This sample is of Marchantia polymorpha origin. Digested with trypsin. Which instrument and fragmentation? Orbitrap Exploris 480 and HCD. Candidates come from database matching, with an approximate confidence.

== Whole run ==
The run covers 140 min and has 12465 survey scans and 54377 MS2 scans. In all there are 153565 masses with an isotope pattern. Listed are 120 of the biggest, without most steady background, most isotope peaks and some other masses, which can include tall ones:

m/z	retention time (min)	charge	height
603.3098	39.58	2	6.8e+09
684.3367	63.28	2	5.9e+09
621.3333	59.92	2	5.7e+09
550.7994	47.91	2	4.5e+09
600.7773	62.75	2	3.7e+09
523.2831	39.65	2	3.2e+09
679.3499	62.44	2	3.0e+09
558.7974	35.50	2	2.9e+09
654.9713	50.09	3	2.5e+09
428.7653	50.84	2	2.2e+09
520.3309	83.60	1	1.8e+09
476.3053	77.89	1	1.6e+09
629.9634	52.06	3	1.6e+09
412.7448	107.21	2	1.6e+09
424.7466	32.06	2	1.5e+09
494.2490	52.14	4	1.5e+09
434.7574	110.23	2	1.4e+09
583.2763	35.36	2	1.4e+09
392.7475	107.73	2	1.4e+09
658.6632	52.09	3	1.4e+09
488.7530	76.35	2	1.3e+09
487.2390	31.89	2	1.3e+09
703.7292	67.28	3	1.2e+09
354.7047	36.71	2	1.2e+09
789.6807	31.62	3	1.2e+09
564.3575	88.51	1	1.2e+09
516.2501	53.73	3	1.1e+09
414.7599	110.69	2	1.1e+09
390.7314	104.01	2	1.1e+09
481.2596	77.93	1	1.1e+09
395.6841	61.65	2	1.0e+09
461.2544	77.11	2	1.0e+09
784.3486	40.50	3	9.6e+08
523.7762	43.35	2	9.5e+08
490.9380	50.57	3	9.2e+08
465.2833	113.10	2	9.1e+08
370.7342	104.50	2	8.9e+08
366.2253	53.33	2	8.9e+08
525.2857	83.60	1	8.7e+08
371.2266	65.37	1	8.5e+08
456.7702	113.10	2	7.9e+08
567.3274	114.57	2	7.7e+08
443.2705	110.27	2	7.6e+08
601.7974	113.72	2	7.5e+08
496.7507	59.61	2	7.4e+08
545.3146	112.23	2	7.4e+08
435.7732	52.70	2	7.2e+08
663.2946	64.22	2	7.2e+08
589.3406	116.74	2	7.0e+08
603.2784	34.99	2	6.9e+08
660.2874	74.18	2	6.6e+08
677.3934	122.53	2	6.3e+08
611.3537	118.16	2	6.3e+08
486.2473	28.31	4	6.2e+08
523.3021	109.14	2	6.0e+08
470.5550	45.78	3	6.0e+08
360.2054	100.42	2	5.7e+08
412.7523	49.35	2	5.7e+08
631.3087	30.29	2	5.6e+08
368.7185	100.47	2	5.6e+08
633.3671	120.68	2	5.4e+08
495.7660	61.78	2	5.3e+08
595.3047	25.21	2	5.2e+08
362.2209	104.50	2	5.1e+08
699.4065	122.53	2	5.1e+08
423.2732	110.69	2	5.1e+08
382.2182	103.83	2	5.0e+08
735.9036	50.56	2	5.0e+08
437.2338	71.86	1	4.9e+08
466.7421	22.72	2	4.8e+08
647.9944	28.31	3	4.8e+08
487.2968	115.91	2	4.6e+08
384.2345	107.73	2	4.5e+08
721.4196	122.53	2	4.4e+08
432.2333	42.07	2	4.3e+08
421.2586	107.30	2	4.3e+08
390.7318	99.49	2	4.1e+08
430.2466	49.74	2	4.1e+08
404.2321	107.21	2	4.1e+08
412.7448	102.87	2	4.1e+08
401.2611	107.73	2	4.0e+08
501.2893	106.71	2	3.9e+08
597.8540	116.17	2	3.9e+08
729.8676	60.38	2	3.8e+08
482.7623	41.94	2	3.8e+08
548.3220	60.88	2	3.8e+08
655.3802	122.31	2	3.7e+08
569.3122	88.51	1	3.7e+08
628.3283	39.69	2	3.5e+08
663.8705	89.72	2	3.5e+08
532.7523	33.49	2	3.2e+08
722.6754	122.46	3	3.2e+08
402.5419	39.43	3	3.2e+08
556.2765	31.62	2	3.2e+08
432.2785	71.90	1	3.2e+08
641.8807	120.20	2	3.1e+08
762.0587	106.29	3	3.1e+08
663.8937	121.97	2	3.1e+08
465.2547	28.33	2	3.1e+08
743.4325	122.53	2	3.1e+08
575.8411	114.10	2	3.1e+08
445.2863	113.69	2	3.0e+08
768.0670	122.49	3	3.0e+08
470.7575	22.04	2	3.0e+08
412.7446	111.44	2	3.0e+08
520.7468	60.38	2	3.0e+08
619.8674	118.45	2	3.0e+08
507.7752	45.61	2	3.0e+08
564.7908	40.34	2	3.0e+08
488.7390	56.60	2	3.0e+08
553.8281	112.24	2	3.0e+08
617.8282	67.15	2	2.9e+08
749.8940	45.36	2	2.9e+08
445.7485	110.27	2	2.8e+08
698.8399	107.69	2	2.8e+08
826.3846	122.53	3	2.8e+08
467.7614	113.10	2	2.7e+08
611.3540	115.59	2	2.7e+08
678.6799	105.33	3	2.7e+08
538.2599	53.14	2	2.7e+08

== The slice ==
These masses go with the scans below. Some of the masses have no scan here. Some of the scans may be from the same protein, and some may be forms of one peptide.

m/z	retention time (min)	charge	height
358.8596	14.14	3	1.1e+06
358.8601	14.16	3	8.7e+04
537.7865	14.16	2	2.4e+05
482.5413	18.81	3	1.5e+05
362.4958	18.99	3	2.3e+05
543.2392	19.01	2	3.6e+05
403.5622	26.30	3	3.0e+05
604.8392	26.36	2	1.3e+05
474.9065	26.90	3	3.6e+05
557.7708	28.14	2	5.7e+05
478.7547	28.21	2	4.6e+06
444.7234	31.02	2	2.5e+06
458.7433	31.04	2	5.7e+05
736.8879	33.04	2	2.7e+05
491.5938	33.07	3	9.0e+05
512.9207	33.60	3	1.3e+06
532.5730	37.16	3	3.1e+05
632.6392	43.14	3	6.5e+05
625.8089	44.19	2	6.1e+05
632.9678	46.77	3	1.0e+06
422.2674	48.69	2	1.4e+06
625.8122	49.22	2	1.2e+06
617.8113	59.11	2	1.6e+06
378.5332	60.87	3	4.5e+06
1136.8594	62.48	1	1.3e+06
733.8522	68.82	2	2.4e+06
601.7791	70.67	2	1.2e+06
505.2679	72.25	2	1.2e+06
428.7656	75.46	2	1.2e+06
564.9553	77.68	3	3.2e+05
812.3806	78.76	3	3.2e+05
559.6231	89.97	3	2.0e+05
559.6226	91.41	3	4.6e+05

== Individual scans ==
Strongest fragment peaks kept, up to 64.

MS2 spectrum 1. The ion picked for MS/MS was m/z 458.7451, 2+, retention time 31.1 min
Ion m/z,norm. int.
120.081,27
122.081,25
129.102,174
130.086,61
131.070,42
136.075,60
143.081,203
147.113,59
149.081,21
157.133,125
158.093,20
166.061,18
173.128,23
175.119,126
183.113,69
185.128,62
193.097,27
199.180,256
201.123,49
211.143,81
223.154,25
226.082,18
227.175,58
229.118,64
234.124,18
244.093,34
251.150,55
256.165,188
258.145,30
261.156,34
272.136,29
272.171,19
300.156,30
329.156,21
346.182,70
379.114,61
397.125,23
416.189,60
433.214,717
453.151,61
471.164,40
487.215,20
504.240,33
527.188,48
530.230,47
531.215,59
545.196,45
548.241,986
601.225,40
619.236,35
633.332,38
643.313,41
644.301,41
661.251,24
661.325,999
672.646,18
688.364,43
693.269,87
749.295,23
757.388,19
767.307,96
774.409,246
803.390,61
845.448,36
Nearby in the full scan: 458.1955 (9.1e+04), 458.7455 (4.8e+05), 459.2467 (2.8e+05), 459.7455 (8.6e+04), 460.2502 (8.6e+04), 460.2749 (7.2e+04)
Peak assignments:
175.119: y1 +R
346.182: y3 +GN
433.214: y4 +S
548.241: y5 +D
661.325: y6 +I
774.409: y7 +I
845.448: y8 +A
143.081: b2 +AA
256.165: b3 +I
158.093: y1-NH3
272.136: y2-NH3
329.156: y3-NH3
416.189: y4-NH3
530.230: y5-H2O
531.215: y5-NH3
643.313: y6-H2O
644.301: y6-NH3
757.388: y7-NH3
157.133: internal AI-CO
185.128: internal AI
199.180: internal II-CO
201.123: internal ID-CO
227.175: internal II
229.118: internal ID
Rank 1: AAIIDSGNR, 99%
From: Aminotransferase class V domain-containing protein (AXG93_2396s1050, A0A176VD07)

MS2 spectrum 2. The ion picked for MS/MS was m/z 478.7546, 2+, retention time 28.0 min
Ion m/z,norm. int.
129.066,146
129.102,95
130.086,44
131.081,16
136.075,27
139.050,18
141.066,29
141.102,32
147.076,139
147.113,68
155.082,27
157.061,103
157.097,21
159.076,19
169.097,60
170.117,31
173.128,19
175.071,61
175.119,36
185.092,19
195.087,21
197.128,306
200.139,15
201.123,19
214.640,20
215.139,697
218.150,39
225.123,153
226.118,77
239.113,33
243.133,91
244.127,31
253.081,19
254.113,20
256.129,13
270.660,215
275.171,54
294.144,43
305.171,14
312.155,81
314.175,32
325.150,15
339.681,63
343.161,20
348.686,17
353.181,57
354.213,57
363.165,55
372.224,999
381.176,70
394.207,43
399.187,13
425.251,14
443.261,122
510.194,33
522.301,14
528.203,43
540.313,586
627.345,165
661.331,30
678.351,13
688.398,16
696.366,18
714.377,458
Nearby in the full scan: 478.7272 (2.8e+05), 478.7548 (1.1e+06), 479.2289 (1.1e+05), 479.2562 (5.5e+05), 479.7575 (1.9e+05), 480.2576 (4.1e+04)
Peak assignments:
147.113: y1 +K
218.150: y2 +A
275.171: y3 +G
372.224: y4 +P
443.261: y5 +A
540.313: y6 +P
270.660: y6++
627.345: y7 +S
314.175: y7++
714.377: y8 +S
243.133: b2 +EL
129.102: y1-H2O
130.086: y1-NH3
200.139: y2-H2O
201.123: y2-NH3
354.213: y4-H2O
305.171: y7-H2O++
696.366: y8-H2O
348.686: y8-H2O++
225.123: b2-H2O
312.155: b3-H2O
399.187: b4-H2O
215.139: a2
129.066: internal GA
141.102: internal PA-CO
147.076: internal SS-CO
155.082: internal PG
157.061: internal SS-H2O
157.097: internal SP-CO
169.097: internal PA
175.071: internal SS
185.092: internal SP
226.118: internal APG
256.129: internal SPA
343.161: internal SSPA
353.181: internal SPAP
394.207: internal PAPGA
Rank 1: ELSSPAPGAK, 99%
From: ABC transporter domain-containing protein (AXG93_2121s1060, A0A176WCN8)

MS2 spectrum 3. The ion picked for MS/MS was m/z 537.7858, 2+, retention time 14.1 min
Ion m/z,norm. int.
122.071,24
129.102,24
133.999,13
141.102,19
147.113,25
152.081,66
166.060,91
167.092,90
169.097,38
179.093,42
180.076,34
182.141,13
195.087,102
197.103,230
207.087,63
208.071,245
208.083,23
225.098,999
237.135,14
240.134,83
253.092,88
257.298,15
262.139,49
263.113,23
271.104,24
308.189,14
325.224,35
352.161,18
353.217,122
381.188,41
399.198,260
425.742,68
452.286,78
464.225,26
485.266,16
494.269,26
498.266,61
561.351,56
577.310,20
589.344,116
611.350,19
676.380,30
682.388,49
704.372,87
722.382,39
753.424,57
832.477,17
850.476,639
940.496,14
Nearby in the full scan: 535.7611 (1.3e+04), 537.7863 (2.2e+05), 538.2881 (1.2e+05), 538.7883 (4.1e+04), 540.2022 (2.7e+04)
Peak assignments:
147.113: y1 +K
262.139: y2 +D
399.198: y3 +H
498.266: y4 +V
611.350: y5 +L
682.388: y6 +A
753.424: y7 +A
850.476: y8 +P
425.742: y8++
494.269: y9++ +H
225.098: b2 +SH
464.225: b5 +PAA
577.310: b6 +L
676.380: b7 +V
129.102: y1-H2O
381.188: y3-H2O
485.266: y9-H2O++
207.087: b2-H2O
197.103: a2
141.102: internal PA-CO
169.097: internal PA
237.135: internal VH
240.134: internal PAA
253.092: internal HD
352.161: internal VHD
353.217: internal PAAL
452.286: internal PAALV
589.344: internal PAALVH
Rank 1: SHPAALVHDK, 99%
From: ABC transporter domain-containing protein (AXG93_2121s1060, A0A176WCN8)

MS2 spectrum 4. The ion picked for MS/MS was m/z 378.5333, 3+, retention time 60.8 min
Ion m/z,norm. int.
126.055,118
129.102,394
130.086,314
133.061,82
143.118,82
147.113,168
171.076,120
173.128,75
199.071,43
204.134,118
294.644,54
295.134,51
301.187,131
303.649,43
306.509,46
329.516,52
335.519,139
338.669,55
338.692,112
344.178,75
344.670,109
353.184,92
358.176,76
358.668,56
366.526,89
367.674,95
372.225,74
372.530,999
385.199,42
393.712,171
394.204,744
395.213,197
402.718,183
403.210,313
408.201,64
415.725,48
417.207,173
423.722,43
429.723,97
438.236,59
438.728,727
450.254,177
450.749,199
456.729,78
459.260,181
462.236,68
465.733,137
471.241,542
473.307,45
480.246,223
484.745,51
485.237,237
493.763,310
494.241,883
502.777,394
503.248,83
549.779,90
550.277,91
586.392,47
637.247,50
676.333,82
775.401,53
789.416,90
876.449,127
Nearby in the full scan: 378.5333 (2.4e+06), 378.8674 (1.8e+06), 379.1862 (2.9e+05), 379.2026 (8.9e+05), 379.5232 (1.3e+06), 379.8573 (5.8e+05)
Peak assignments:
147.113: y1 +K
301.187: y3 +GP
789.416: y7
395.213: y7++
423.722: y8++ +G
129.102: y1-H2O
130.086: y1-NH3
173.128: a2
372.530: p-H2O+++
Rank 1: VTSGEM[+15.9949]IVGPK, 40%; or anything else, 60%
From: a variant or close relative of ABC transporter domain-containing protein (AXG93_2121s1060, A0A176WCN8), if the peptide is right

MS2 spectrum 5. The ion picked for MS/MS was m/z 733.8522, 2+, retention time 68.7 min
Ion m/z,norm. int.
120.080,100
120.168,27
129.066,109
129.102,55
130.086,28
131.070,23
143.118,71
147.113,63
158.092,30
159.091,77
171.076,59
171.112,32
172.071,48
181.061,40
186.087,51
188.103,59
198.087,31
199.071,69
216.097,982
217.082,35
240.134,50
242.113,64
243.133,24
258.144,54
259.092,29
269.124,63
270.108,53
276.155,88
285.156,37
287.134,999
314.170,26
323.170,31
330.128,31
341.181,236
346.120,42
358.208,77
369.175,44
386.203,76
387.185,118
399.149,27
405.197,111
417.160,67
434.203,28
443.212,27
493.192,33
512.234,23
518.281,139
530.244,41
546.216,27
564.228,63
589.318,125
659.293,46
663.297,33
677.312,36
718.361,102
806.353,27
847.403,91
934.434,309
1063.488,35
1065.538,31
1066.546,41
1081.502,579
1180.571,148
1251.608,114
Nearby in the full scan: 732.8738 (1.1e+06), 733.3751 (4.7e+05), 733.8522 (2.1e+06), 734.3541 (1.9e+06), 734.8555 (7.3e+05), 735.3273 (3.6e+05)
Peak assignments:
147.113: y1 +K
276.155: y2 +E
405.197: y3 +E
518.281: y4 +L
589.318: y5 +A
718.361: y6 +E
847.403: y7 +E
934.434: y8 +S
1081.502: y9 +F
1180.571: y10 +V
1251.608: y11 +A
216.097: b2 +TN
287.134: b3 +A
386.203: b4 +V
129.102: y1-H2O
130.086: y1-NH3
258.144: y2-H2O
387.185: y3-H2O
1063.488: y9-H2O
198.087: b2-H2O
199.071: b2-NH3
269.124: b3-H2O
270.108: b3-NH3
369.175: b4-NH3
188.103: a2
358.208: a4
143.118: internal AV-CO
158.092: internal NA-CO
171.112: internal AV
186.087: internal NA
217.082: internal SE
243.133: internal LE
259.092: internal EE
285.156: internal NAV
314.170: internal EAL
330.128: internal EEA
417.160: internal SEEA
443.212: internal EEAL
493.192: internal FSEE
120.080: immonium F
Rank 1: TNAVFSEEALEEK, 99%
From: ABC transporter domain-containing protein (AXG93_2121s1060, A0A176WCN8)

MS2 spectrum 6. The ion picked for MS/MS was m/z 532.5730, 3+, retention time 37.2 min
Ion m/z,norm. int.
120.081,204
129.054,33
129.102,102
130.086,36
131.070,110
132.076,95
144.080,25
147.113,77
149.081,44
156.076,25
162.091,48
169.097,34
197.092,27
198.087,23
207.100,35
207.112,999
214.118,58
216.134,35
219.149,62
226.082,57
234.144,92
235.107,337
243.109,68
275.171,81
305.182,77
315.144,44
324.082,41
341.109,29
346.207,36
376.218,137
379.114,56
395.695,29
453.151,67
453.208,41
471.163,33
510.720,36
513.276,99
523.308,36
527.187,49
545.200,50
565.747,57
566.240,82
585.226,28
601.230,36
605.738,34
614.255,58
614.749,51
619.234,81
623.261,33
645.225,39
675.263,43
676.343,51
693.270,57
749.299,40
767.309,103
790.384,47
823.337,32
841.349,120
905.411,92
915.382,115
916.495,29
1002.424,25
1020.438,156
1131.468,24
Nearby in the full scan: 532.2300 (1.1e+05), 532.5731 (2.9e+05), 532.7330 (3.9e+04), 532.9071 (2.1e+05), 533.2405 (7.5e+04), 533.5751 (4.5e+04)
Peak assignments:
147.113: y1 +K
234.144: y2 +S
305.182: y3 +A
376.218: y4 +A
513.276: y5 +H
676.343: y6 +Y
790.384: y7 +N
395.695: y7++
905.411: y8 +N[+0.9840]
453.208: y8++
1020.438: y9 +D
510.720: y9++
235.107: b2 +SF
129.102: y1-H2O
130.086: y1-NH3
216.134: y2-H2O
1002.424: y9-H2O
1131.468: y10-NH3
565.747: y10-H2O++
566.240: y10-NH3++
623.261: y11-NH3++
207.112: a2
214.118: internal VN
243.109: internal NQ
120.081: immonium F
Rank 1: SFVNQDN[+0.9840]NYHAASK, 98%
From: Aminotransferase class V domain-containing protein (AXG93_2396s1050, A0A176VD07)

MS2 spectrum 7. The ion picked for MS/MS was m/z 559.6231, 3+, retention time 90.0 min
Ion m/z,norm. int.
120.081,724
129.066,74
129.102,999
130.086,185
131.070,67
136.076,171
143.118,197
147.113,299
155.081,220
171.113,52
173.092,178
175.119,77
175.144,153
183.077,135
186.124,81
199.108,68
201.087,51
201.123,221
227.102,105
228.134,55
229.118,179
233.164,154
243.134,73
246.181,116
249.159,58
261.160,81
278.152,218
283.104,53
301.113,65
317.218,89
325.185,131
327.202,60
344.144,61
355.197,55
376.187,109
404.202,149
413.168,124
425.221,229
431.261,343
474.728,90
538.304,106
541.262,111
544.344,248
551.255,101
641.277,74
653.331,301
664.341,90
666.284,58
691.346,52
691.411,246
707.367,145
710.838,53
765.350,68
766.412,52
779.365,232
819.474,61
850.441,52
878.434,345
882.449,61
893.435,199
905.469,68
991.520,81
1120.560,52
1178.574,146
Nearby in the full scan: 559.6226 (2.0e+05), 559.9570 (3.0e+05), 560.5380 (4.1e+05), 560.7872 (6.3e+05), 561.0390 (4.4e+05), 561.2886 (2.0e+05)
Peak assignments:
147.113: y1 +K
278.152: y2 +M
425.221: y3 +F
538.304: y4 +I
653.331: y5 +D
766.412: y6 +I
541.262: y9++ +EAD
1178.574: y10 +P
201.087: b2 +EA
129.102: y1-H2O
130.086: y1-NH3
183.077: b2-H2O
707.367: b7-H2O
893.435: b9-H2O
691.346: b13-H2O++
173.092: a2
344.144: internal DID
355.197: internal KPE
376.187: internal DIF
413.168: internal PEAD
641.277: internal PEADID
120.081: immonium F
Rank 1: EAGIKPEADIDIFMK, 99%
From: ABC transporter domain-containing protein (AXG93_2121s1060, A0A176WCN8)

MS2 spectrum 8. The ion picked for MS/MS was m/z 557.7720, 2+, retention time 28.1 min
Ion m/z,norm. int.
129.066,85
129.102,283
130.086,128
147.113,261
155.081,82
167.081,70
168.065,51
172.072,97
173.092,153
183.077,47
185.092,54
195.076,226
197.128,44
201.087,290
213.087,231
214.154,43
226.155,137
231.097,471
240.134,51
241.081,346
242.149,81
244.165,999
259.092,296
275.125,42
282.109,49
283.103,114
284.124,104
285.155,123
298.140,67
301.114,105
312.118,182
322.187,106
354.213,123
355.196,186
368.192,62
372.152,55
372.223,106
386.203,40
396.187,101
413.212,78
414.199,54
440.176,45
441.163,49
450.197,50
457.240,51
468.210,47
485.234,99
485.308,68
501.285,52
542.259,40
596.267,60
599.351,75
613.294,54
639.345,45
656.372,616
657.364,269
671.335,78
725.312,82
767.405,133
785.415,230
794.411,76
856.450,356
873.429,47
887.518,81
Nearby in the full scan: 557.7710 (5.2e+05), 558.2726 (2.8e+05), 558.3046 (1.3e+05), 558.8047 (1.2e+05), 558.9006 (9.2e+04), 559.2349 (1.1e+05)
Peak assignments:
147.113: y1 +K
244.165: y2 +P
372.223: y3 +Q
485.308: y4 +L
599.351: y5 +N
656.372: y6 +G
785.415: y7 +E
856.450: y8 +A
259.092: b2 +EE
129.102: y1-H2O
130.086: y1-NH3
226.155: y2-H2O
354.213: y3-H2O
355.196: y3-NH3
639.345: y6-NH3
767.405: y7-H2O
241.081: b2-H2O
312.118: b3-H2O
441.163: b4-H2O
725.312: b7-H2O
231.097: a2
172.072: internal GN
173.092: internal EA-CO
183.077: internal EA-H2O
201.087: internal EA
214.154: internal LQ-CO
242.149: internal LQ
283.103: internal EGN-H2O
285.155: internal GNL
301.114: internal EGN
372.152: internal AEGN
413.212: internal GNLQ
414.199: internal EGNL
Rank 1: EEAEGNLQPK, 99%
From: Aminotransferase class V domain-containing protein (AXG93_2396s1050, A0A176VD07)

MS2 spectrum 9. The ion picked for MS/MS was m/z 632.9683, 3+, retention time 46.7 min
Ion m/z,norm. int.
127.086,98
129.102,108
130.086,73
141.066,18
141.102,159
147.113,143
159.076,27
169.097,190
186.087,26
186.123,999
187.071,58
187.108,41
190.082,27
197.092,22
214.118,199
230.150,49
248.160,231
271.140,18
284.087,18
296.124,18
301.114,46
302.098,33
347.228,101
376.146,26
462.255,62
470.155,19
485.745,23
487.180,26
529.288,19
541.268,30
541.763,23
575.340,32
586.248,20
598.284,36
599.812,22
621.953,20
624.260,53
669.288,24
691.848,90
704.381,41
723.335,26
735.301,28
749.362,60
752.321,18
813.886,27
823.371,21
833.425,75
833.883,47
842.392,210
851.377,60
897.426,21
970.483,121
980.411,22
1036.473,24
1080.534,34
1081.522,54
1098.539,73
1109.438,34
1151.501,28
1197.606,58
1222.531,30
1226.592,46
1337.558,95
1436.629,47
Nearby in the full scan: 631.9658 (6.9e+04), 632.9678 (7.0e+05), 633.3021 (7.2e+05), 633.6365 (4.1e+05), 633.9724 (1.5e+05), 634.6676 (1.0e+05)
Peak assignments:
147.113: y1 +K
248.160: y2 +T
347.228: y3 +V
462.255: y4 +D
575.340: y5 +I
704.381: y6 +E
833.425: y7 +E
970.483: y8 +H
485.745: y8++
1098.539: y9 +Q
1197.606: y10 +V
691.848: y12++ +GQ
749.362: y13++ +N[+0.9840]
813.886: y14++ +E
842.392: y15++ +G
214.118: b2 +NV
271.140: b3 +G
129.102: y1-H2O
130.086: y1-NH3
230.150: y2-H2O
1080.534: y9-H2O
1081.522: y9-NH3
833.883: y15-NH3++
197.092: b2-NH3
186.123: a2
159.076: internal GE-CO
186.087: internal GQ
187.071: internal GE
284.087: internal GEN[+0.9840]-H2O
301.114: internal N[+0.9840]GQ
302.098: internal GEN[+0.9840]
Rank 1: NVGEN[+0.9840]GQVQHEEIDVTK, 99%
From: ABC transporter domain-containing protein (AXG93_2121s1060, A0A176WCN8)

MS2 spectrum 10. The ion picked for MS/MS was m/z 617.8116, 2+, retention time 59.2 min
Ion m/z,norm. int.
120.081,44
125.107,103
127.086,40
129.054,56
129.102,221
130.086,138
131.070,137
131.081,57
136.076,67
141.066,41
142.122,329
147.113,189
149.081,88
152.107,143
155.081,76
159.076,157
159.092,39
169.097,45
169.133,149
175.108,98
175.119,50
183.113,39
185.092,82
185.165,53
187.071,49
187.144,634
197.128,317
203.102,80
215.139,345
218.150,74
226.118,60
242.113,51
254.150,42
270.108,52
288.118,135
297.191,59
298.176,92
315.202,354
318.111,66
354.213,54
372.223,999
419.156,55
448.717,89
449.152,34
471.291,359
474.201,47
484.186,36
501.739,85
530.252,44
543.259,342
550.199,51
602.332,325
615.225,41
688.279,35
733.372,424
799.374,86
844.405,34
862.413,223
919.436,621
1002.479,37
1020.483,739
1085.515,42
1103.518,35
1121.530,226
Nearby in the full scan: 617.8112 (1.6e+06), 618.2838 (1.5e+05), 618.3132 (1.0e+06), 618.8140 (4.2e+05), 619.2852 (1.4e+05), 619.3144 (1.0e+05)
Peak assignments:
147.113: y1 +K
218.150: y2 +A
315.202: y3 +P
372.223: y4 +G
471.291: y5 +V
602.332: y6 +M
733.372: y7 +M
862.413: y8 +E
919.436: y9 +G
1020.483: y10 +T
1121.530: y11 +T
215.139: b2 +LT
129.102: y1-H2O
130.086: y1-NH3
297.191: y3-H2O
354.213: y4-H2O
844.405: y8-H2O
1002.479: y10-H2O
501.739: y10-H2O++
1103.518: y11-H2O
197.128: b2-H2O
298.176: b3-H2O
187.144: a2
127.086: internal GP-CO
131.081: internal TG-CO
141.066: internal TG-H2O
155.081: internal GP
159.076: internal TG
169.097: internal PA
175.108: internal TT-CO
185.092: internal TT-H2O
187.071: internal GE
203.102: internal TT
226.118: internal GPA
254.150: internal VGP
270.108: internal TGE-H2O
288.118: internal TGE
318.111: internal GEM
419.156: internal TGEM
449.152: internal GEMM
Rank 1: LTTGEMMVGPAK, 99%
From: ABC transporter domain-containing protein (AXG93_2121s1060, A0A176WCN8)

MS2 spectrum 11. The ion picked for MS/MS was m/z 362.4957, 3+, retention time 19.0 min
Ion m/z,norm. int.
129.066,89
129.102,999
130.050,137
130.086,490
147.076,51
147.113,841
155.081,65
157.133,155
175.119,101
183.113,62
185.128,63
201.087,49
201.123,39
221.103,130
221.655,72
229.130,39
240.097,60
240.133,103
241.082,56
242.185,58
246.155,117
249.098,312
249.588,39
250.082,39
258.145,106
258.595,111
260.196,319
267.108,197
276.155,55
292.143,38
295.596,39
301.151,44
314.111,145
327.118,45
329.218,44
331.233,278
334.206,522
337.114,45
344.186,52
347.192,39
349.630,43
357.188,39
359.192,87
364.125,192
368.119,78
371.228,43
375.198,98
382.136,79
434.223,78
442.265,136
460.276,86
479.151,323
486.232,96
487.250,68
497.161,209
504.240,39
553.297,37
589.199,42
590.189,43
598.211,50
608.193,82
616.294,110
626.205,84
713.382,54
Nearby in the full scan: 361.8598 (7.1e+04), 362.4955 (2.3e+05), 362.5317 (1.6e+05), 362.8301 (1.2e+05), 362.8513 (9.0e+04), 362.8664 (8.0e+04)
Peak assignments:
147.113: y1 +K
260.196: y2 +L
331.233: y3 +A
460.276: y4 +E
267.108: b2 +EH
382.136: b3 +D
497.161: b4 +D
626.205: b5 +E
129.102: y1-H2O
130.086: y1-NH3
242.185: y2-H2O
442.265: y4-H2O
249.098: b2-H2O
364.125: b3-H2O
479.151: b4-H2O
608.193: b5-H2O
598.211: a5
157.133: internal AL-CO
185.128: internal AL
201.087: internal EA
368.119: internal HDD
Rank 1: EHDDEEALK, 99%
From: ABC transporter domain-containing protein (AXG93_2121s1060, A0A176WCN8)

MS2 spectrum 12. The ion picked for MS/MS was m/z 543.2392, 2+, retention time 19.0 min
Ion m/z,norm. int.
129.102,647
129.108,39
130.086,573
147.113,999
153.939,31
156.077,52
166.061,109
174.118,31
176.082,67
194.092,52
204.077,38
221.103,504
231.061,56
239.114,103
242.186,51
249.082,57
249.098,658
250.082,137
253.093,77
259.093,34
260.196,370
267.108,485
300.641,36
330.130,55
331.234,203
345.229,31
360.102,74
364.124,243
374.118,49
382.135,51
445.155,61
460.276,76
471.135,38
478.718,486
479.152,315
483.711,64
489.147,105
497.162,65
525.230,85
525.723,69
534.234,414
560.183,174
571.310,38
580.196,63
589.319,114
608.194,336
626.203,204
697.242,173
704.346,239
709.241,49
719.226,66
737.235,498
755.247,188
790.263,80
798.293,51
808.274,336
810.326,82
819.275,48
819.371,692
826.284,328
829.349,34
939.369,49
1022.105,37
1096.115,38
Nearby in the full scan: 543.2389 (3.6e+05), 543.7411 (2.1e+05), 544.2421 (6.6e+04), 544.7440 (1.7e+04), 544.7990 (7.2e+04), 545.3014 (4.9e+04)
The same neutral mass as scan 11, in a different charge state and at about the same time. Recurring here: scan 11's b2, b3, b4, b5, y1, y2, y3 and y4.
Peak assignments:
147.113: y1 +K
260.196: y2 +L
331.234: y3 +A
460.276: y4 +E
589.319: y5 +E
704.346: y6 +D
819.371: y7 +D
478.718: y8++ +H
267.108: b2 +EH
382.135: b3 +D
497.162: b4 +D
249.082: b4++
626.203: b5 +E
755.247: b6 +E
826.284: b7 +A
939.369: b8 +L
129.102: y1-H2O
130.086: y1-NH3
242.186: y2-H2O
571.310: y5-H2O
249.098: b2-H2O
364.124: b3-H2O
479.152: b4-H2O
608.194: b5-H2O
737.235: b6-H2O
808.274: b7-H2O
239.114: a2
798.293: a7
534.234: p-H2O++
231.061: internal DD
253.093: internal HD
259.093: internal EE
330.130: internal EEA
360.102: internal DDE
374.118: internal DEE
445.155: internal DEEA
489.147: internal DDEE
Rank 1: EHDDEEALK, 99%
From: ABC transporter domain-containing protein (AXG93_2121s1060, A0A176WCN8)

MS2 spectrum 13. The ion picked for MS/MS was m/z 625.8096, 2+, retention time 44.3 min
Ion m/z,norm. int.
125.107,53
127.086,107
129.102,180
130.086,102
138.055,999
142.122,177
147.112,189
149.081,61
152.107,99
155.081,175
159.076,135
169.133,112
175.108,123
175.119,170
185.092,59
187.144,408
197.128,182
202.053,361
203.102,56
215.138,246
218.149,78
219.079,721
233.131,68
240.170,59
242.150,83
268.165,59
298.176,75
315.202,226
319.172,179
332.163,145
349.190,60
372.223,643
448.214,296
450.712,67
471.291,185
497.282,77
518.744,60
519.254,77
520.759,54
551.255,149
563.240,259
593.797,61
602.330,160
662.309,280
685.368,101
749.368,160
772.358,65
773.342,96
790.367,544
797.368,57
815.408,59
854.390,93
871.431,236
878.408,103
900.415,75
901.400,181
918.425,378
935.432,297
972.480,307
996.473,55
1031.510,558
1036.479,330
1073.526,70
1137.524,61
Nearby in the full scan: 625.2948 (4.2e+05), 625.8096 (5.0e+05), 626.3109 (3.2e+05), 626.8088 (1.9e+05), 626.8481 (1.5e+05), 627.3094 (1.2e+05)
Relative to scan 10, this peptide measures about 16.00 Da heavier. Shared peaks include that scan's b2, y1, y2, y3, y4, y5 and y6. Moved by the same mass: scan 10's y7 to 749.368, y8 to 878.408, y9 to 935.432, y10 to 1036.479, y11 to 1137.524.
Peak assignments:
147.112: y1 +K
218.149: y2 +A
315.202: y3 +P
372.223: y4 +G
471.291: y5 +V
602.330: y6 +M
749.368: y7 +M[+15.9949]
878.408: y8 +E
935.432: y9 +G
1036.479: y10 +T
518.744: y10++
1137.524: y11 +T
215.138: b2 +LT
129.102: y1-H2O
130.086: y1-NH3
685.368: y7-CH4SO
871.431: y9-CH4SO
972.480: y10-CH4SO
1073.526: y11-CH4SO
197.128: b2-H2O
298.176: b3-H2O
187.144: a2
Rank 1: LTTGEM[+15.9949]MVGPAK, 95%
From: ABC transporter domain-containing protein (AXG93_2121s1060, A0A176WCN8)

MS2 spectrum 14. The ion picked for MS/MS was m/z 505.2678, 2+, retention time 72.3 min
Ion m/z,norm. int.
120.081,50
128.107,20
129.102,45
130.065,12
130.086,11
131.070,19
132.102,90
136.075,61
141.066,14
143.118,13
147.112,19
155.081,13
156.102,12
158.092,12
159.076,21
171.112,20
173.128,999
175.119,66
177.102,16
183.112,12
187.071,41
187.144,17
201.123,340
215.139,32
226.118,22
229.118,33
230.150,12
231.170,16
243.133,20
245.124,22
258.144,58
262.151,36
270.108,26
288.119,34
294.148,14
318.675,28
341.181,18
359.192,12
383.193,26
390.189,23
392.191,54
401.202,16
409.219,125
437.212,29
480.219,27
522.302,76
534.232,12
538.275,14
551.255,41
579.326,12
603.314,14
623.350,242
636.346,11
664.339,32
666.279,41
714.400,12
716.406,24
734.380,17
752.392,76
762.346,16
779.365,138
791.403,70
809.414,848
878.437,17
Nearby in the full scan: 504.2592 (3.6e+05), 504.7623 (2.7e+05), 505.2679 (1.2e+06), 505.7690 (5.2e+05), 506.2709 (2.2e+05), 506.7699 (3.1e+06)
Peak assignments:
175.119: y1 +R
262.151: y2 +S
409.219: y3 +F
522.302: y4 +I
623.350: y5 +T
752.392: y6 +E
809.414: y7 +G
201.123: b2 +SL
258.144: b3 +G
158.092: y1-NH3
245.124: y2-NH3
392.191: y3-NH3
734.380: y6-H2O
791.403: y7-H2O
183.112: b2-H2O
173.128: a2
230.150: a3
143.118: internal LG-CO
159.076: internal GE-CO
171.112: internal LG
187.071: internal GE
187.144: internal TI-CO
215.139: internal TI
270.108: internal GET-H2O
288.119: internal GET
401.202: internal LGET
120.081: immonium F
Rank 1: SLGETIFSR, 99%
From: ABC transporter domain-containing protein (AXG93_2121s1060, A0A176WCN8)

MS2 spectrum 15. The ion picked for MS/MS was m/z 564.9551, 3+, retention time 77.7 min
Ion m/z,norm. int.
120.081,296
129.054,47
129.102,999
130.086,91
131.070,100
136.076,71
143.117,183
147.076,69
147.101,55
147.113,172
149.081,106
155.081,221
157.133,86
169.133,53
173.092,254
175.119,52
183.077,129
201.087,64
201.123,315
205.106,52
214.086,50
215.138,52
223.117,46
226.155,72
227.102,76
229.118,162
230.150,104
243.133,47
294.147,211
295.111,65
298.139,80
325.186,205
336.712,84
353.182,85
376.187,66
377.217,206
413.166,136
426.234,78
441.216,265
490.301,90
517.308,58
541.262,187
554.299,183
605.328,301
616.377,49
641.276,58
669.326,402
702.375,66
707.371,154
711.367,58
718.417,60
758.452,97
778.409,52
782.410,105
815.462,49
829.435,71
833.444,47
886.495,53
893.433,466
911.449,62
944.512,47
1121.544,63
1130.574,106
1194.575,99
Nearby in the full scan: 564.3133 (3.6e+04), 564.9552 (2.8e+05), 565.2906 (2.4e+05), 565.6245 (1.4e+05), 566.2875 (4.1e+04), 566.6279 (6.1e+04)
Compared with scan 7, this peptide measures about 16.00 Da heavier. Recurring here: that scan's b2 and y1. Shifted by that mass: that scan's y2 to 294.147, y3 to 441.216, y4 to 554.299, y5 to 669.326, y6 to 782.410.
Peak assignments:
147.113: y1 +K
294.147: y2 +M[+15.9949]
441.216: y3 +F
554.299: y4 +I
669.326: y5 +D
782.410: y6 +I
1194.575: y10
201.087: b2 +EA
911.449: b9
129.102: y1-H2O
130.086: y1-NH3
230.150: y2-CH4SO
377.217: y3-CH4SO
490.301: y4-CH4SO
605.328: y5-CH4SO
718.417: y6-CH4SO
833.444: y7-CH4SO
1130.574: y10-CH4SO
183.077: b2-H2O
353.182: b4-H2O
707.371: b7-H2O
778.409: b8-H2O
893.433: b9-H2O
1121.544: b11-H2O
173.092: a2
298.139: internal PEA
376.187: internal DIF
413.166: internal PEAD
426.234: internal KPEA
641.276: internal PEADID
120.081: immonium F
Rank 1: EAGIKPEADIDIFM[+15.9949]K, 99%
From: ABC transporter domain-containing protein (AXG93_2121s1060, A0A176WCN8)

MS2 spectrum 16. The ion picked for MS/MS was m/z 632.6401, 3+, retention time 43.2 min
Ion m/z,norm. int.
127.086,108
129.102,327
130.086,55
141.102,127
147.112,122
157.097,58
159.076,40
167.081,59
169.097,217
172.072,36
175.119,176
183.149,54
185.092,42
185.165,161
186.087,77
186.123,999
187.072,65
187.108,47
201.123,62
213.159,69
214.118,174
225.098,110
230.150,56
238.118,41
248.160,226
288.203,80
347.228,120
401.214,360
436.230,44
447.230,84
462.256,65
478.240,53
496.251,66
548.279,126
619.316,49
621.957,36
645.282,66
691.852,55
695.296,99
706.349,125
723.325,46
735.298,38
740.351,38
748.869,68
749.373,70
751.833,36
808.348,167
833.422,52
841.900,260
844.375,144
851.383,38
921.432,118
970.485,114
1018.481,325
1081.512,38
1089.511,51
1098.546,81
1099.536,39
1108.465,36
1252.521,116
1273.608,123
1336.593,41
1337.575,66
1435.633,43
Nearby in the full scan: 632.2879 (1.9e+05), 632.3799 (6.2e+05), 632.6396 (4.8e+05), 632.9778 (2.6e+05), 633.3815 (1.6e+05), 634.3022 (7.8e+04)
Against scan 9, the neutral mass is about 0.98 Da lighter. The peaks in common include scan 9's y1, y2, y3, y4, y7, y8, y9 and y12++. Shifted by that mass, divided by the ion's charge: scan 9's y13++ to 748.869, y15++ to 841.900.
Peak assignments:
147.112: y1 +K
248.160: y2 +T
347.228: y3 +V
462.256: y4 +D
833.422: y7 +EEI
970.485: y8 +H
1098.546: y9 +Q
691.852: y12++ +GQV
748.869: y13++ +N
841.900: y15++ +GE
214.118: b2 +NV
129.102: y1-H2O
130.086: y1-NH3
230.150: y2-H2O
1081.512: y9-NH3
740.351: y13-NH3++
186.123: a2
749.373: y13++ iso1
Rank 1: NVGENGQVQHEEIDVTK, 99%
From: ABC transporter domain-containing protein (AXG93_2121s1060, A0A176WCN8)

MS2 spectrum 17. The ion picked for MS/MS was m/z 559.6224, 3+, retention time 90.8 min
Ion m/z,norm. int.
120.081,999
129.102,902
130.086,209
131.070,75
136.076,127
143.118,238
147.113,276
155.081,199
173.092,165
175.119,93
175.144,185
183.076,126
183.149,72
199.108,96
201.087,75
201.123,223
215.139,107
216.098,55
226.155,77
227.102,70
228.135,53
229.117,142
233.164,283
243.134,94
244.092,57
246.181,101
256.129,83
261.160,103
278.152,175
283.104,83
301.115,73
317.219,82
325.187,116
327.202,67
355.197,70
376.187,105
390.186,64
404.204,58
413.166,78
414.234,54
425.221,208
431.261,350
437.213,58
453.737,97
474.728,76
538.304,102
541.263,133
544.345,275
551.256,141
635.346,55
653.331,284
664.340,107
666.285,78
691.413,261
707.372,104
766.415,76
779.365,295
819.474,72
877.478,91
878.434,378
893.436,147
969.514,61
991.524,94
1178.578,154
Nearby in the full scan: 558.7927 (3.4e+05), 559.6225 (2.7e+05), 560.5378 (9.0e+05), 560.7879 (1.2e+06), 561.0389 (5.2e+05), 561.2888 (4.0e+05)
Same precursor as scan 7. Shared peaks include scan 7's y1, y2, y3, y4, y5, y6, y9++ and y10.
Peak assignments:
147.113: y1 +K
278.152: y2 +M
425.221: y3 +F
538.304: y4 +I
653.331: y5 +D
766.415: y6 +I
541.263: y9++ +EAD
1178.578: y10 +P
201.087: b2 +EA
129.102: y1-H2O
130.086: y1-NH3
183.076: b2-H2O
707.372: b7-H2O
893.436: b9-H2O
173.092: a2
355.197: internal KPE
376.187: internal DIF
413.166: internal PEAD
120.081: immonium F
Rank 1: EAGIKPEADIDIFMK, 99%
From: ABC transporter domain-containing protein (AXG93_2121s1060, A0A176WCN8)

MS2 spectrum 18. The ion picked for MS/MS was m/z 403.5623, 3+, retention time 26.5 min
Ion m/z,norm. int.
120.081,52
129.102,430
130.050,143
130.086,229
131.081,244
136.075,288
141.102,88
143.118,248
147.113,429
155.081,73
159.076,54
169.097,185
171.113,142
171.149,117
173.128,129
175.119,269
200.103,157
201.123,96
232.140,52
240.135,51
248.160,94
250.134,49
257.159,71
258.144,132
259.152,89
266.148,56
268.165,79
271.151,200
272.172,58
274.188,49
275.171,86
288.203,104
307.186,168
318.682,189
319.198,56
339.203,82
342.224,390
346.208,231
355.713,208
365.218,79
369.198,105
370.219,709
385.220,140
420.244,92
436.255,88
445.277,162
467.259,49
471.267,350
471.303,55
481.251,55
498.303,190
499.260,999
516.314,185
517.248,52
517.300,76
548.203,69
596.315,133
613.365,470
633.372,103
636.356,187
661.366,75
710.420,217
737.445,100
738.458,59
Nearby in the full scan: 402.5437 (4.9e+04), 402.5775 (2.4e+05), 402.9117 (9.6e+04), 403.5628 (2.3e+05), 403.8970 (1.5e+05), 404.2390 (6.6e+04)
Peak assignments:
147.113: y1 +K
275.171: y2 +Q
346.208: y3 +A
445.277: y4 +V
516.314: y5 +A
613.365: y6 +P
307.186: y6++
710.420: y7 +P
355.713: y7++
271.151: b2 +RN
370.219: b3 +V
499.260: b4 +E
250.134: b4++
596.315: b5 +P
129.102: y1-H2O
130.086: y1-NH3
257.159: y2-H2O
258.144: y2-NH3
481.251: b4-H2O
342.224: a3
471.267: a4
141.102: internal PA-CO
143.118: internal AV-CO
169.097: internal PA
171.113: internal AV
200.103: internal AQ
266.148: internal PPA
268.165: internal PAV
339.203: internal PAVA
365.218: internal PPAV
436.255: internal PPAVA
467.259: internal PAVAQ
Rank 1: RNVEPPAVAQK, 99%
From: Aminotransferase class V domain-containing protein (AXG93_2396s1050, A0A176VD07)

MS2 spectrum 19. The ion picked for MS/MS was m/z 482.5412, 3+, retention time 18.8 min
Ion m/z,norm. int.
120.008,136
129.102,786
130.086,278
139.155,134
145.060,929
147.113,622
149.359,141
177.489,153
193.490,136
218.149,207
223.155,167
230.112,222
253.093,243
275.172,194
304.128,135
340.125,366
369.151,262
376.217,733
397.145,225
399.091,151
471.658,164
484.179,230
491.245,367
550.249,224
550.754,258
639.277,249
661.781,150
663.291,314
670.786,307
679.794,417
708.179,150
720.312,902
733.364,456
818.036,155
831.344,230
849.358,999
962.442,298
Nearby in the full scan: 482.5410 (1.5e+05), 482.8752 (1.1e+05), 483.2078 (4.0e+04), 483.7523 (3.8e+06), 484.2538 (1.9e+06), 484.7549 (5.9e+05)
Peak assignments:
147.113: y1 +K
218.149: y2 +A
275.172: y3 +G
376.217: y4 +T
491.245: y5 +D
663.291: y7 +GD
720.312: y8 +G
849.358: y9 +E
962.442: y10 +L
550.249: y11++ +H
679.794: y14++ +GSD
145.060: b2 +SG
484.179: b5 +SDH
129.102: y1-H2O
130.086: y1-NH3
831.344: y9-H2O
670.786: y14-H2O++
230.112: internal TGA
253.093: internal DH
340.125: internal SDH
397.145: internal GSDH
550.754: y11++ iso1
Rank 1: SGSDHLEGGDDTGAK, 99%
From: ABC transporter domain-containing protein (AXG93_2121s1060, A0A176WCN8)

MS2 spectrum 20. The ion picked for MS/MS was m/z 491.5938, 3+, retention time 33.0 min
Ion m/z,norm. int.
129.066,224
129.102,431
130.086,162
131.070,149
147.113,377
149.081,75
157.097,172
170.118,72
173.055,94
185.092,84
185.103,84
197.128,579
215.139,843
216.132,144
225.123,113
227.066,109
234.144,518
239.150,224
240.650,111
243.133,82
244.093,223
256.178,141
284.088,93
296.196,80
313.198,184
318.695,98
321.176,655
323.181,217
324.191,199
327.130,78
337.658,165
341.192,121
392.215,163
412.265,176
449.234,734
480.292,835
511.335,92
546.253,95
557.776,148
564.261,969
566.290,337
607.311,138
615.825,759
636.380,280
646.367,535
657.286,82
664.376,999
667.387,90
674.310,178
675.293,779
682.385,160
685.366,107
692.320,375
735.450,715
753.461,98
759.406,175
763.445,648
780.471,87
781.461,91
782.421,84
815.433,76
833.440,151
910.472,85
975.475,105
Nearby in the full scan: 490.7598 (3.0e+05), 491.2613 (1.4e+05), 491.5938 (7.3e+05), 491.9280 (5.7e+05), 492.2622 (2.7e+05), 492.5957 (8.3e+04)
Peak assignments:
147.113: y1 +K
234.144: y2 +S
321.176: y3 +S
392.215: y4 +A
449.234: y5 +G
225.123: y5++
564.261: y6 +D
692.320: y7 +Q
975.475: y10 +PSV
566.290: y11++ +R
615.825: y12++ +V
243.133: b2 +EI
682.385: b6
781.461: b7 +V
129.102: y1-H2O
130.086: y1-NH3
216.132: y2-H2O
546.253: y6-H2O
674.310: y7-H2O
675.293: y7-NH3
337.658: y7-H2O++
557.776: y11-NH3++
607.311: y12-NH3++
324.191: b3-H2O
480.292: b4-H2O
240.650: b4-H2O++
664.376: b6-H2O
763.445: b7-H2O
215.139: a2
753.461: a7
129.066: internal GA
157.097: internal PS-CO
173.055: internal DG
185.092: internal PS
244.093: internal QD
256.178: internal VR
323.181: internal RPS-H2O
341.192: internal RPS
Rank 1: EIVRPSVQDGASSK, 99%
From: Aminotransferase class V domain-containing protein (AXG93_2396s1050, A0A176VD07)

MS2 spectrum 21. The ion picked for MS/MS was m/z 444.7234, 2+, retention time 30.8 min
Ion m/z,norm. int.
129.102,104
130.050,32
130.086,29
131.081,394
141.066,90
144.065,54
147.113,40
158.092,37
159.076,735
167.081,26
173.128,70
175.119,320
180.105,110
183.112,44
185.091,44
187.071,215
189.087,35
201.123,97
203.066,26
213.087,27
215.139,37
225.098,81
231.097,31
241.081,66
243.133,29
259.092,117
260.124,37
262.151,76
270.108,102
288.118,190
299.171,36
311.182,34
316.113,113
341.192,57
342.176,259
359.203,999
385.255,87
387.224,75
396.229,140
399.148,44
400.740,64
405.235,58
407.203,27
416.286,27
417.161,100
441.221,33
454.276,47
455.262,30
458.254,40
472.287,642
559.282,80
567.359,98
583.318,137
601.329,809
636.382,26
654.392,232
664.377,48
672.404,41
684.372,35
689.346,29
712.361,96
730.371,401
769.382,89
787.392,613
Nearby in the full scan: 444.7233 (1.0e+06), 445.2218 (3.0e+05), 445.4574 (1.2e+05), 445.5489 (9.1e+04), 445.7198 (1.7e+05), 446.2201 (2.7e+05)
Peak assignments:
175.119: y1 +R
262.151: y2 +S
359.203: y3 +P
472.287: y4 +L
601.329: y5 +E
730.371: y6 +E
787.392: y7 +G
159.076: b2 +TG
288.118: b3 +E
417.161: b4 +E
158.092: y1-NH3
341.192: y3-H2O
342.176: y3-NH3
454.276: y4-H2O
455.262: y4-NH3
583.318: y5-H2O
712.361: y6-H2O
769.382: y7-H2O
141.066: b2-H2O
270.108: b3-H2O
399.148: b4-H2O
131.081: a2
260.124: a3
167.081: internal PS-H2O
185.091: internal PS
187.071: internal GE
215.139: internal EL-CO
231.097: internal EE-CO
241.081: internal EE-H2O
243.133: internal EL
259.092: internal EE
316.113: internal GEE
Rank 1: TGEELPSR, 99%
From: ABC transporter domain-containing protein (AXG93_2121s1060, A0A176WCN8)

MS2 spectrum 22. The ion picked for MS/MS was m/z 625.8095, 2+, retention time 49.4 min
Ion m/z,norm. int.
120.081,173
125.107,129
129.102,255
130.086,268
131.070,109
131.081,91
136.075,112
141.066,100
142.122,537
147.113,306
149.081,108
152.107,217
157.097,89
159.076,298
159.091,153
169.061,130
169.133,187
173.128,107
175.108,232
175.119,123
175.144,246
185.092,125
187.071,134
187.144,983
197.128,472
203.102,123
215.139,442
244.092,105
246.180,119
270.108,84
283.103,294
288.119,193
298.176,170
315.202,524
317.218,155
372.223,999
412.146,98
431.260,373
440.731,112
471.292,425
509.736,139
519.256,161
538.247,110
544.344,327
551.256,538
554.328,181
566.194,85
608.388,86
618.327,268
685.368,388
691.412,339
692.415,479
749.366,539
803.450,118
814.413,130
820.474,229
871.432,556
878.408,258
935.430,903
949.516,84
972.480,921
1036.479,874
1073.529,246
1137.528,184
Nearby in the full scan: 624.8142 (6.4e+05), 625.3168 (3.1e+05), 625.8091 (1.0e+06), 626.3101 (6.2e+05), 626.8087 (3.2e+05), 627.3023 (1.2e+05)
Same precursor as scan 13, but 5 min later. A modification may sit on another residue here, which would move the fragments between the two sites. Recurring here: that scan's y3, y4, y5, y7, y8, y9, y10 and y11.
Peak assignments:
147.113: y1 +K
315.202: y3 +PA
372.223: y4 +G
471.292: y5 +V
618.327: y6 +M[+15.9949]
749.366: y7 +M
878.408: y8 +E
935.430: y9 +G
1036.479: y10 +T
1137.528: y11 +T
215.139: b2 +LT
129.102: y1-H2O
130.086: y1-NH3
554.328: y6-CH4SO
685.368: y7-CH4SO
814.413: y8-CH4SO
871.432: y9-CH4SO
972.480: y10-CH4SO
509.736: y10-H2O++
1073.529: y11-CH4SO
197.128: b2-H2O
298.176: b3-H2O
187.144: a2
131.081: internal TG-CO
141.066: internal TG-H2O
157.097: internal VG
159.076: internal TG
169.061: internal GE-H2O
175.108: internal TT-CO
185.092: internal TT-H2O
187.071: internal GE
203.102: internal TT
270.108: internal TGE-H2O
288.119: internal TGE
Rank 1: LTTGEMM[+15.9949]VGPAK, 95%
From: ABC transporter domain-containing protein (AXG93_2121s1060, A0A176WCN8)

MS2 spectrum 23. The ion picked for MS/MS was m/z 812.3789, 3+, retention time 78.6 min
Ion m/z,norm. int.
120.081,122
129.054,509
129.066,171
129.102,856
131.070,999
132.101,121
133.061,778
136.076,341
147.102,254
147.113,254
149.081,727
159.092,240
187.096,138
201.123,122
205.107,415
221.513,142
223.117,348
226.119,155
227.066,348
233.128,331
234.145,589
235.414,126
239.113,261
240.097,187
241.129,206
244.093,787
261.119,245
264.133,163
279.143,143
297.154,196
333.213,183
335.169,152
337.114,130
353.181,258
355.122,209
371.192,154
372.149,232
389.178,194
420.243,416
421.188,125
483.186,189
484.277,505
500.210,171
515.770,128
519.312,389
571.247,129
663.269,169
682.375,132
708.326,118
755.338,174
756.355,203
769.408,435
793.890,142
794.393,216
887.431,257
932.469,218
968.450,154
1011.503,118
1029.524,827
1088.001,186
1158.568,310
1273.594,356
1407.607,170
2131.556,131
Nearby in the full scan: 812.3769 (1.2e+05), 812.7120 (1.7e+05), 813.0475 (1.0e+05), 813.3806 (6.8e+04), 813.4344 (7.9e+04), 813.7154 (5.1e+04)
Peak assignments:
147.113: y1 +K
234.145: y2 +S
333.213: y3 +V
420.243: y4 +S
519.312: y5 +V
682.375: y6 +Y
769.408: y7 +S
932.469: y8 +Y
1029.524: y9 +P
1158.568: y10 +E
1273.594: y11 +D
793.890: y14++ +ANK
968.450: y16++ +YW
244.093: b2 +DQ
372.149: b3 +Q
500.210: b4 +Q
663.269: b5 +Y
129.102: y1-H2O
1011.503: y9-H2O
1088.001: y18-NH3++
227.066: b2-NH3
355.122: b3-NH3
483.186: b4-NH3
421.188: internal YWA
136.076: immonium Y
159.092: immonium W
794.393: y14++ iso1
Rank 1: DQQQYWANKDEPYSYVSVSK, 90%
From: ABC transporter domain-containing protein (AXG93_2121s1060, A0A176WCN8)

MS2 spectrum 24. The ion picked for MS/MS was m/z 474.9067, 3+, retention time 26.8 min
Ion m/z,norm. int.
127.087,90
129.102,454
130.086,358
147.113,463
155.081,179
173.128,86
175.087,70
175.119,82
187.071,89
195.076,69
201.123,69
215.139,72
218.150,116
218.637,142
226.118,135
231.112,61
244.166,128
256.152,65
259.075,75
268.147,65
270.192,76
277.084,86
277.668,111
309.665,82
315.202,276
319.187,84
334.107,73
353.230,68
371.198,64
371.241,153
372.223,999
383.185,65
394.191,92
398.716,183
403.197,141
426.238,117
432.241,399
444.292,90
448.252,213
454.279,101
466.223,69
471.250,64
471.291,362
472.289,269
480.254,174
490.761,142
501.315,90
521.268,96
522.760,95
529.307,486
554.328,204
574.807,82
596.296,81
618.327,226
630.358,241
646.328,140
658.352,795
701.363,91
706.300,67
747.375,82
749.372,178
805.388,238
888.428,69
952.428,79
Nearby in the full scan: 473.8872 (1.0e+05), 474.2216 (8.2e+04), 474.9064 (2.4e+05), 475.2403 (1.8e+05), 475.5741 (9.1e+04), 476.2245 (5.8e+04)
Relative to scan 13, this peptide measures about 172.09 Da heavier. The peaks in common include scan 13's y1, y2, y3, y4 and y5.
Peak assignments:
147.113: y1 +K
218.150: y2 +A
315.202: y3 +P
372.223: y4 +G
471.291: y5 +V
618.327: y6 +M[+15.9949]
309.665: y6++
383.185: y7++ +M[+15.9949]
270.192: b2 +RL
371.241: b3 +T
472.289: b4 +T
529.307: b5 +G
658.352: b6 +E
805.388: b7 +M[+15.9949]
403.197: b7++
952.428: b8 +M[+15.9949]
129.102: y1-H2O
130.086: y1-NH3
201.123: y2-NH3
554.328: y6-CH4SO
277.668: y6-CH4SO++
701.363: y7-CH4SO
127.087: b2-NH3++
353.230: b3-H2O
454.279: b4-H2O
256.152: b5-H2O++
394.191: b7-H2O++
888.428: b8-CH4SO
444.292: a4
501.315: a5
630.358: a6
155.081: internal GP
187.071: internal GE
215.139: internal LT
226.118: internal GPA
259.075: internal EM[+15.9949]-H2O
277.084: internal EM[+15.9949]
334.107: internal GEM[+15.9949]
Rank 1: RLTTGEM[+15.9949]M[+15.9949]VGPAK, 99%
From: ABC transporter domain-containing protein (AXG93_2121s1060, A0A176WCN8)

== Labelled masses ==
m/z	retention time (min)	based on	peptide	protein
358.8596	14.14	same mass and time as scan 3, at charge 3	SHPAALVHDK	ABC transporter domain-containing protein (A0A176WCN8)
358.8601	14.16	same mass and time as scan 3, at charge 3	SHPAALVHDK	ABC transporter domain-containing protein (A0A176WCN8)
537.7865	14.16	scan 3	SHPAALVHDK	ABC transporter domain-containing protein (A0A176WCN8)
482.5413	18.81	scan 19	SGSDHLEGGDDTGAK	ABC transporter domain-containing protein (A0A176WCN8)
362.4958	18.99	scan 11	EHDDEEALK	ABC transporter domain-containing protein (A0A176WCN8)
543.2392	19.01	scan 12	EHDDEEALK	ABC transporter domain-containing protein (A0A176WCN8)
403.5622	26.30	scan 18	RNVEPPAVAQK	Aminotransferase class V domain-containing protein (A0A176VD07)
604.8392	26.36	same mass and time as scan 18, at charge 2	RNVEPPAVAQK	Aminotransferase class V domain-containing protein (A0A176VD07)
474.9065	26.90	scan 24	RLTTGEM[+15.9949]M[+15.9949]VGPAK	ABC transporter domain-containing protein (A0A176WCN8)
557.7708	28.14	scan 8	EEAEGNLQPK	Aminotransferase class V domain-containing protein (A0A176VD07)
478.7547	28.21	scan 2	ELSSPAPGAK	ABC transporter domain-containing protein (A0A176WCN8)
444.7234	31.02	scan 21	TGEELPSR	ABC transporter domain-containing protein (A0A176WCN8)
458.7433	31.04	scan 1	AAIIDSGNR	Aminotransferase class V domain-containing protein (A0A176VD07)
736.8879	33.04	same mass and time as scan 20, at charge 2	EIVRPSVQDGASSK	Aminotransferase class V domain-containing protein (A0A176VD07)
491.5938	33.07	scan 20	EIVRPSVQDGASSK	Aminotransferase class V domain-containing protein (A0A176VD07)
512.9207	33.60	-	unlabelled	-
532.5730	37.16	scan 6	SFVNQDN[+0.9840]NYHAASK	Aminotransferase class V domain-containing protein (A0A176VD07)
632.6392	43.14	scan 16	NVGENGQVQHEEIDVTK	ABC transporter domain-containing protein (A0A176WCN8)
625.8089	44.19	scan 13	LTTGEM[+15.9949]MVGPAK	ABC transporter domain-containing protein (A0A176WCN8)
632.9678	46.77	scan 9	NVGEN[+0.9840]GQVQHEEIDVTK	ABC transporter domain-containing protein (A0A176WCN8)
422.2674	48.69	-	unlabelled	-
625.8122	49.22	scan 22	LTTGEMM[+15.9949]VGPAK	ABC transporter domain-containing protein (A0A176WCN8)
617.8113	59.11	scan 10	LTTGEMMVGPAK	ABC transporter domain-containing protein (A0A176WCN8)
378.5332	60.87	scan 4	VTSGEM[+15.9949]IVGPK (only a guess)	a variant or close relative of ABC transporter domain-containing protein (A0A176WCN8), if the peptide is right
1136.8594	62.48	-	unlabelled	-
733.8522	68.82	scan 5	TNAVFSEEALEEK	ABC transporter domain-containing protein (A0A176WCN8)
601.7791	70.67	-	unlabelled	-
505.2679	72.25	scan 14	SLGETIFSR	ABC transporter domain-containing protein (A0A176WCN8)
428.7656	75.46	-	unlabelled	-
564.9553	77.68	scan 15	EAGIKPEADIDIFM[+15.9949]K	ABC transporter domain-containing protein (A0A176WCN8)
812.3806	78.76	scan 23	DQQQYWANKDEPYSYVSVSK	ABC transporter domain-containing protein (A0A176WCN8)
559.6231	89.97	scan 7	EAGIKPEADIDIFMK	ABC transporter domain-containing protein (A0A176WCN8)
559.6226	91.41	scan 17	EAGIKPEADIDIFMK	ABC transporter domain-containing protein (A0A176WCN8)

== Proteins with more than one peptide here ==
- Scans 1, 6, 8, 18 and 20: 5 peptides of Aminotransferase class V domain-containing protein (AXG93_2396s1050, A0A176VD07). These scans cover residues 414-427, 777-787, 842-851, 928-941 and 993-1001 of its 1565 residues.
- Scans 2, 3, 5, 7, 9, 10, 11, 12, 13, 14, 15, 16, 17, 19, 21, 22, 23 and 24: 12 peptides of ABC transporter domain-containing protein (AXG93_2121s1060, A0A176WCN8). These scans cover residues 25-33, 40-48, 68-84, 281-295, 340-352, 450-469, 496-505, 792-804, 809-816, 857-871 and 1187-1196 of its 1486 residues. Scan 4 may belong here too.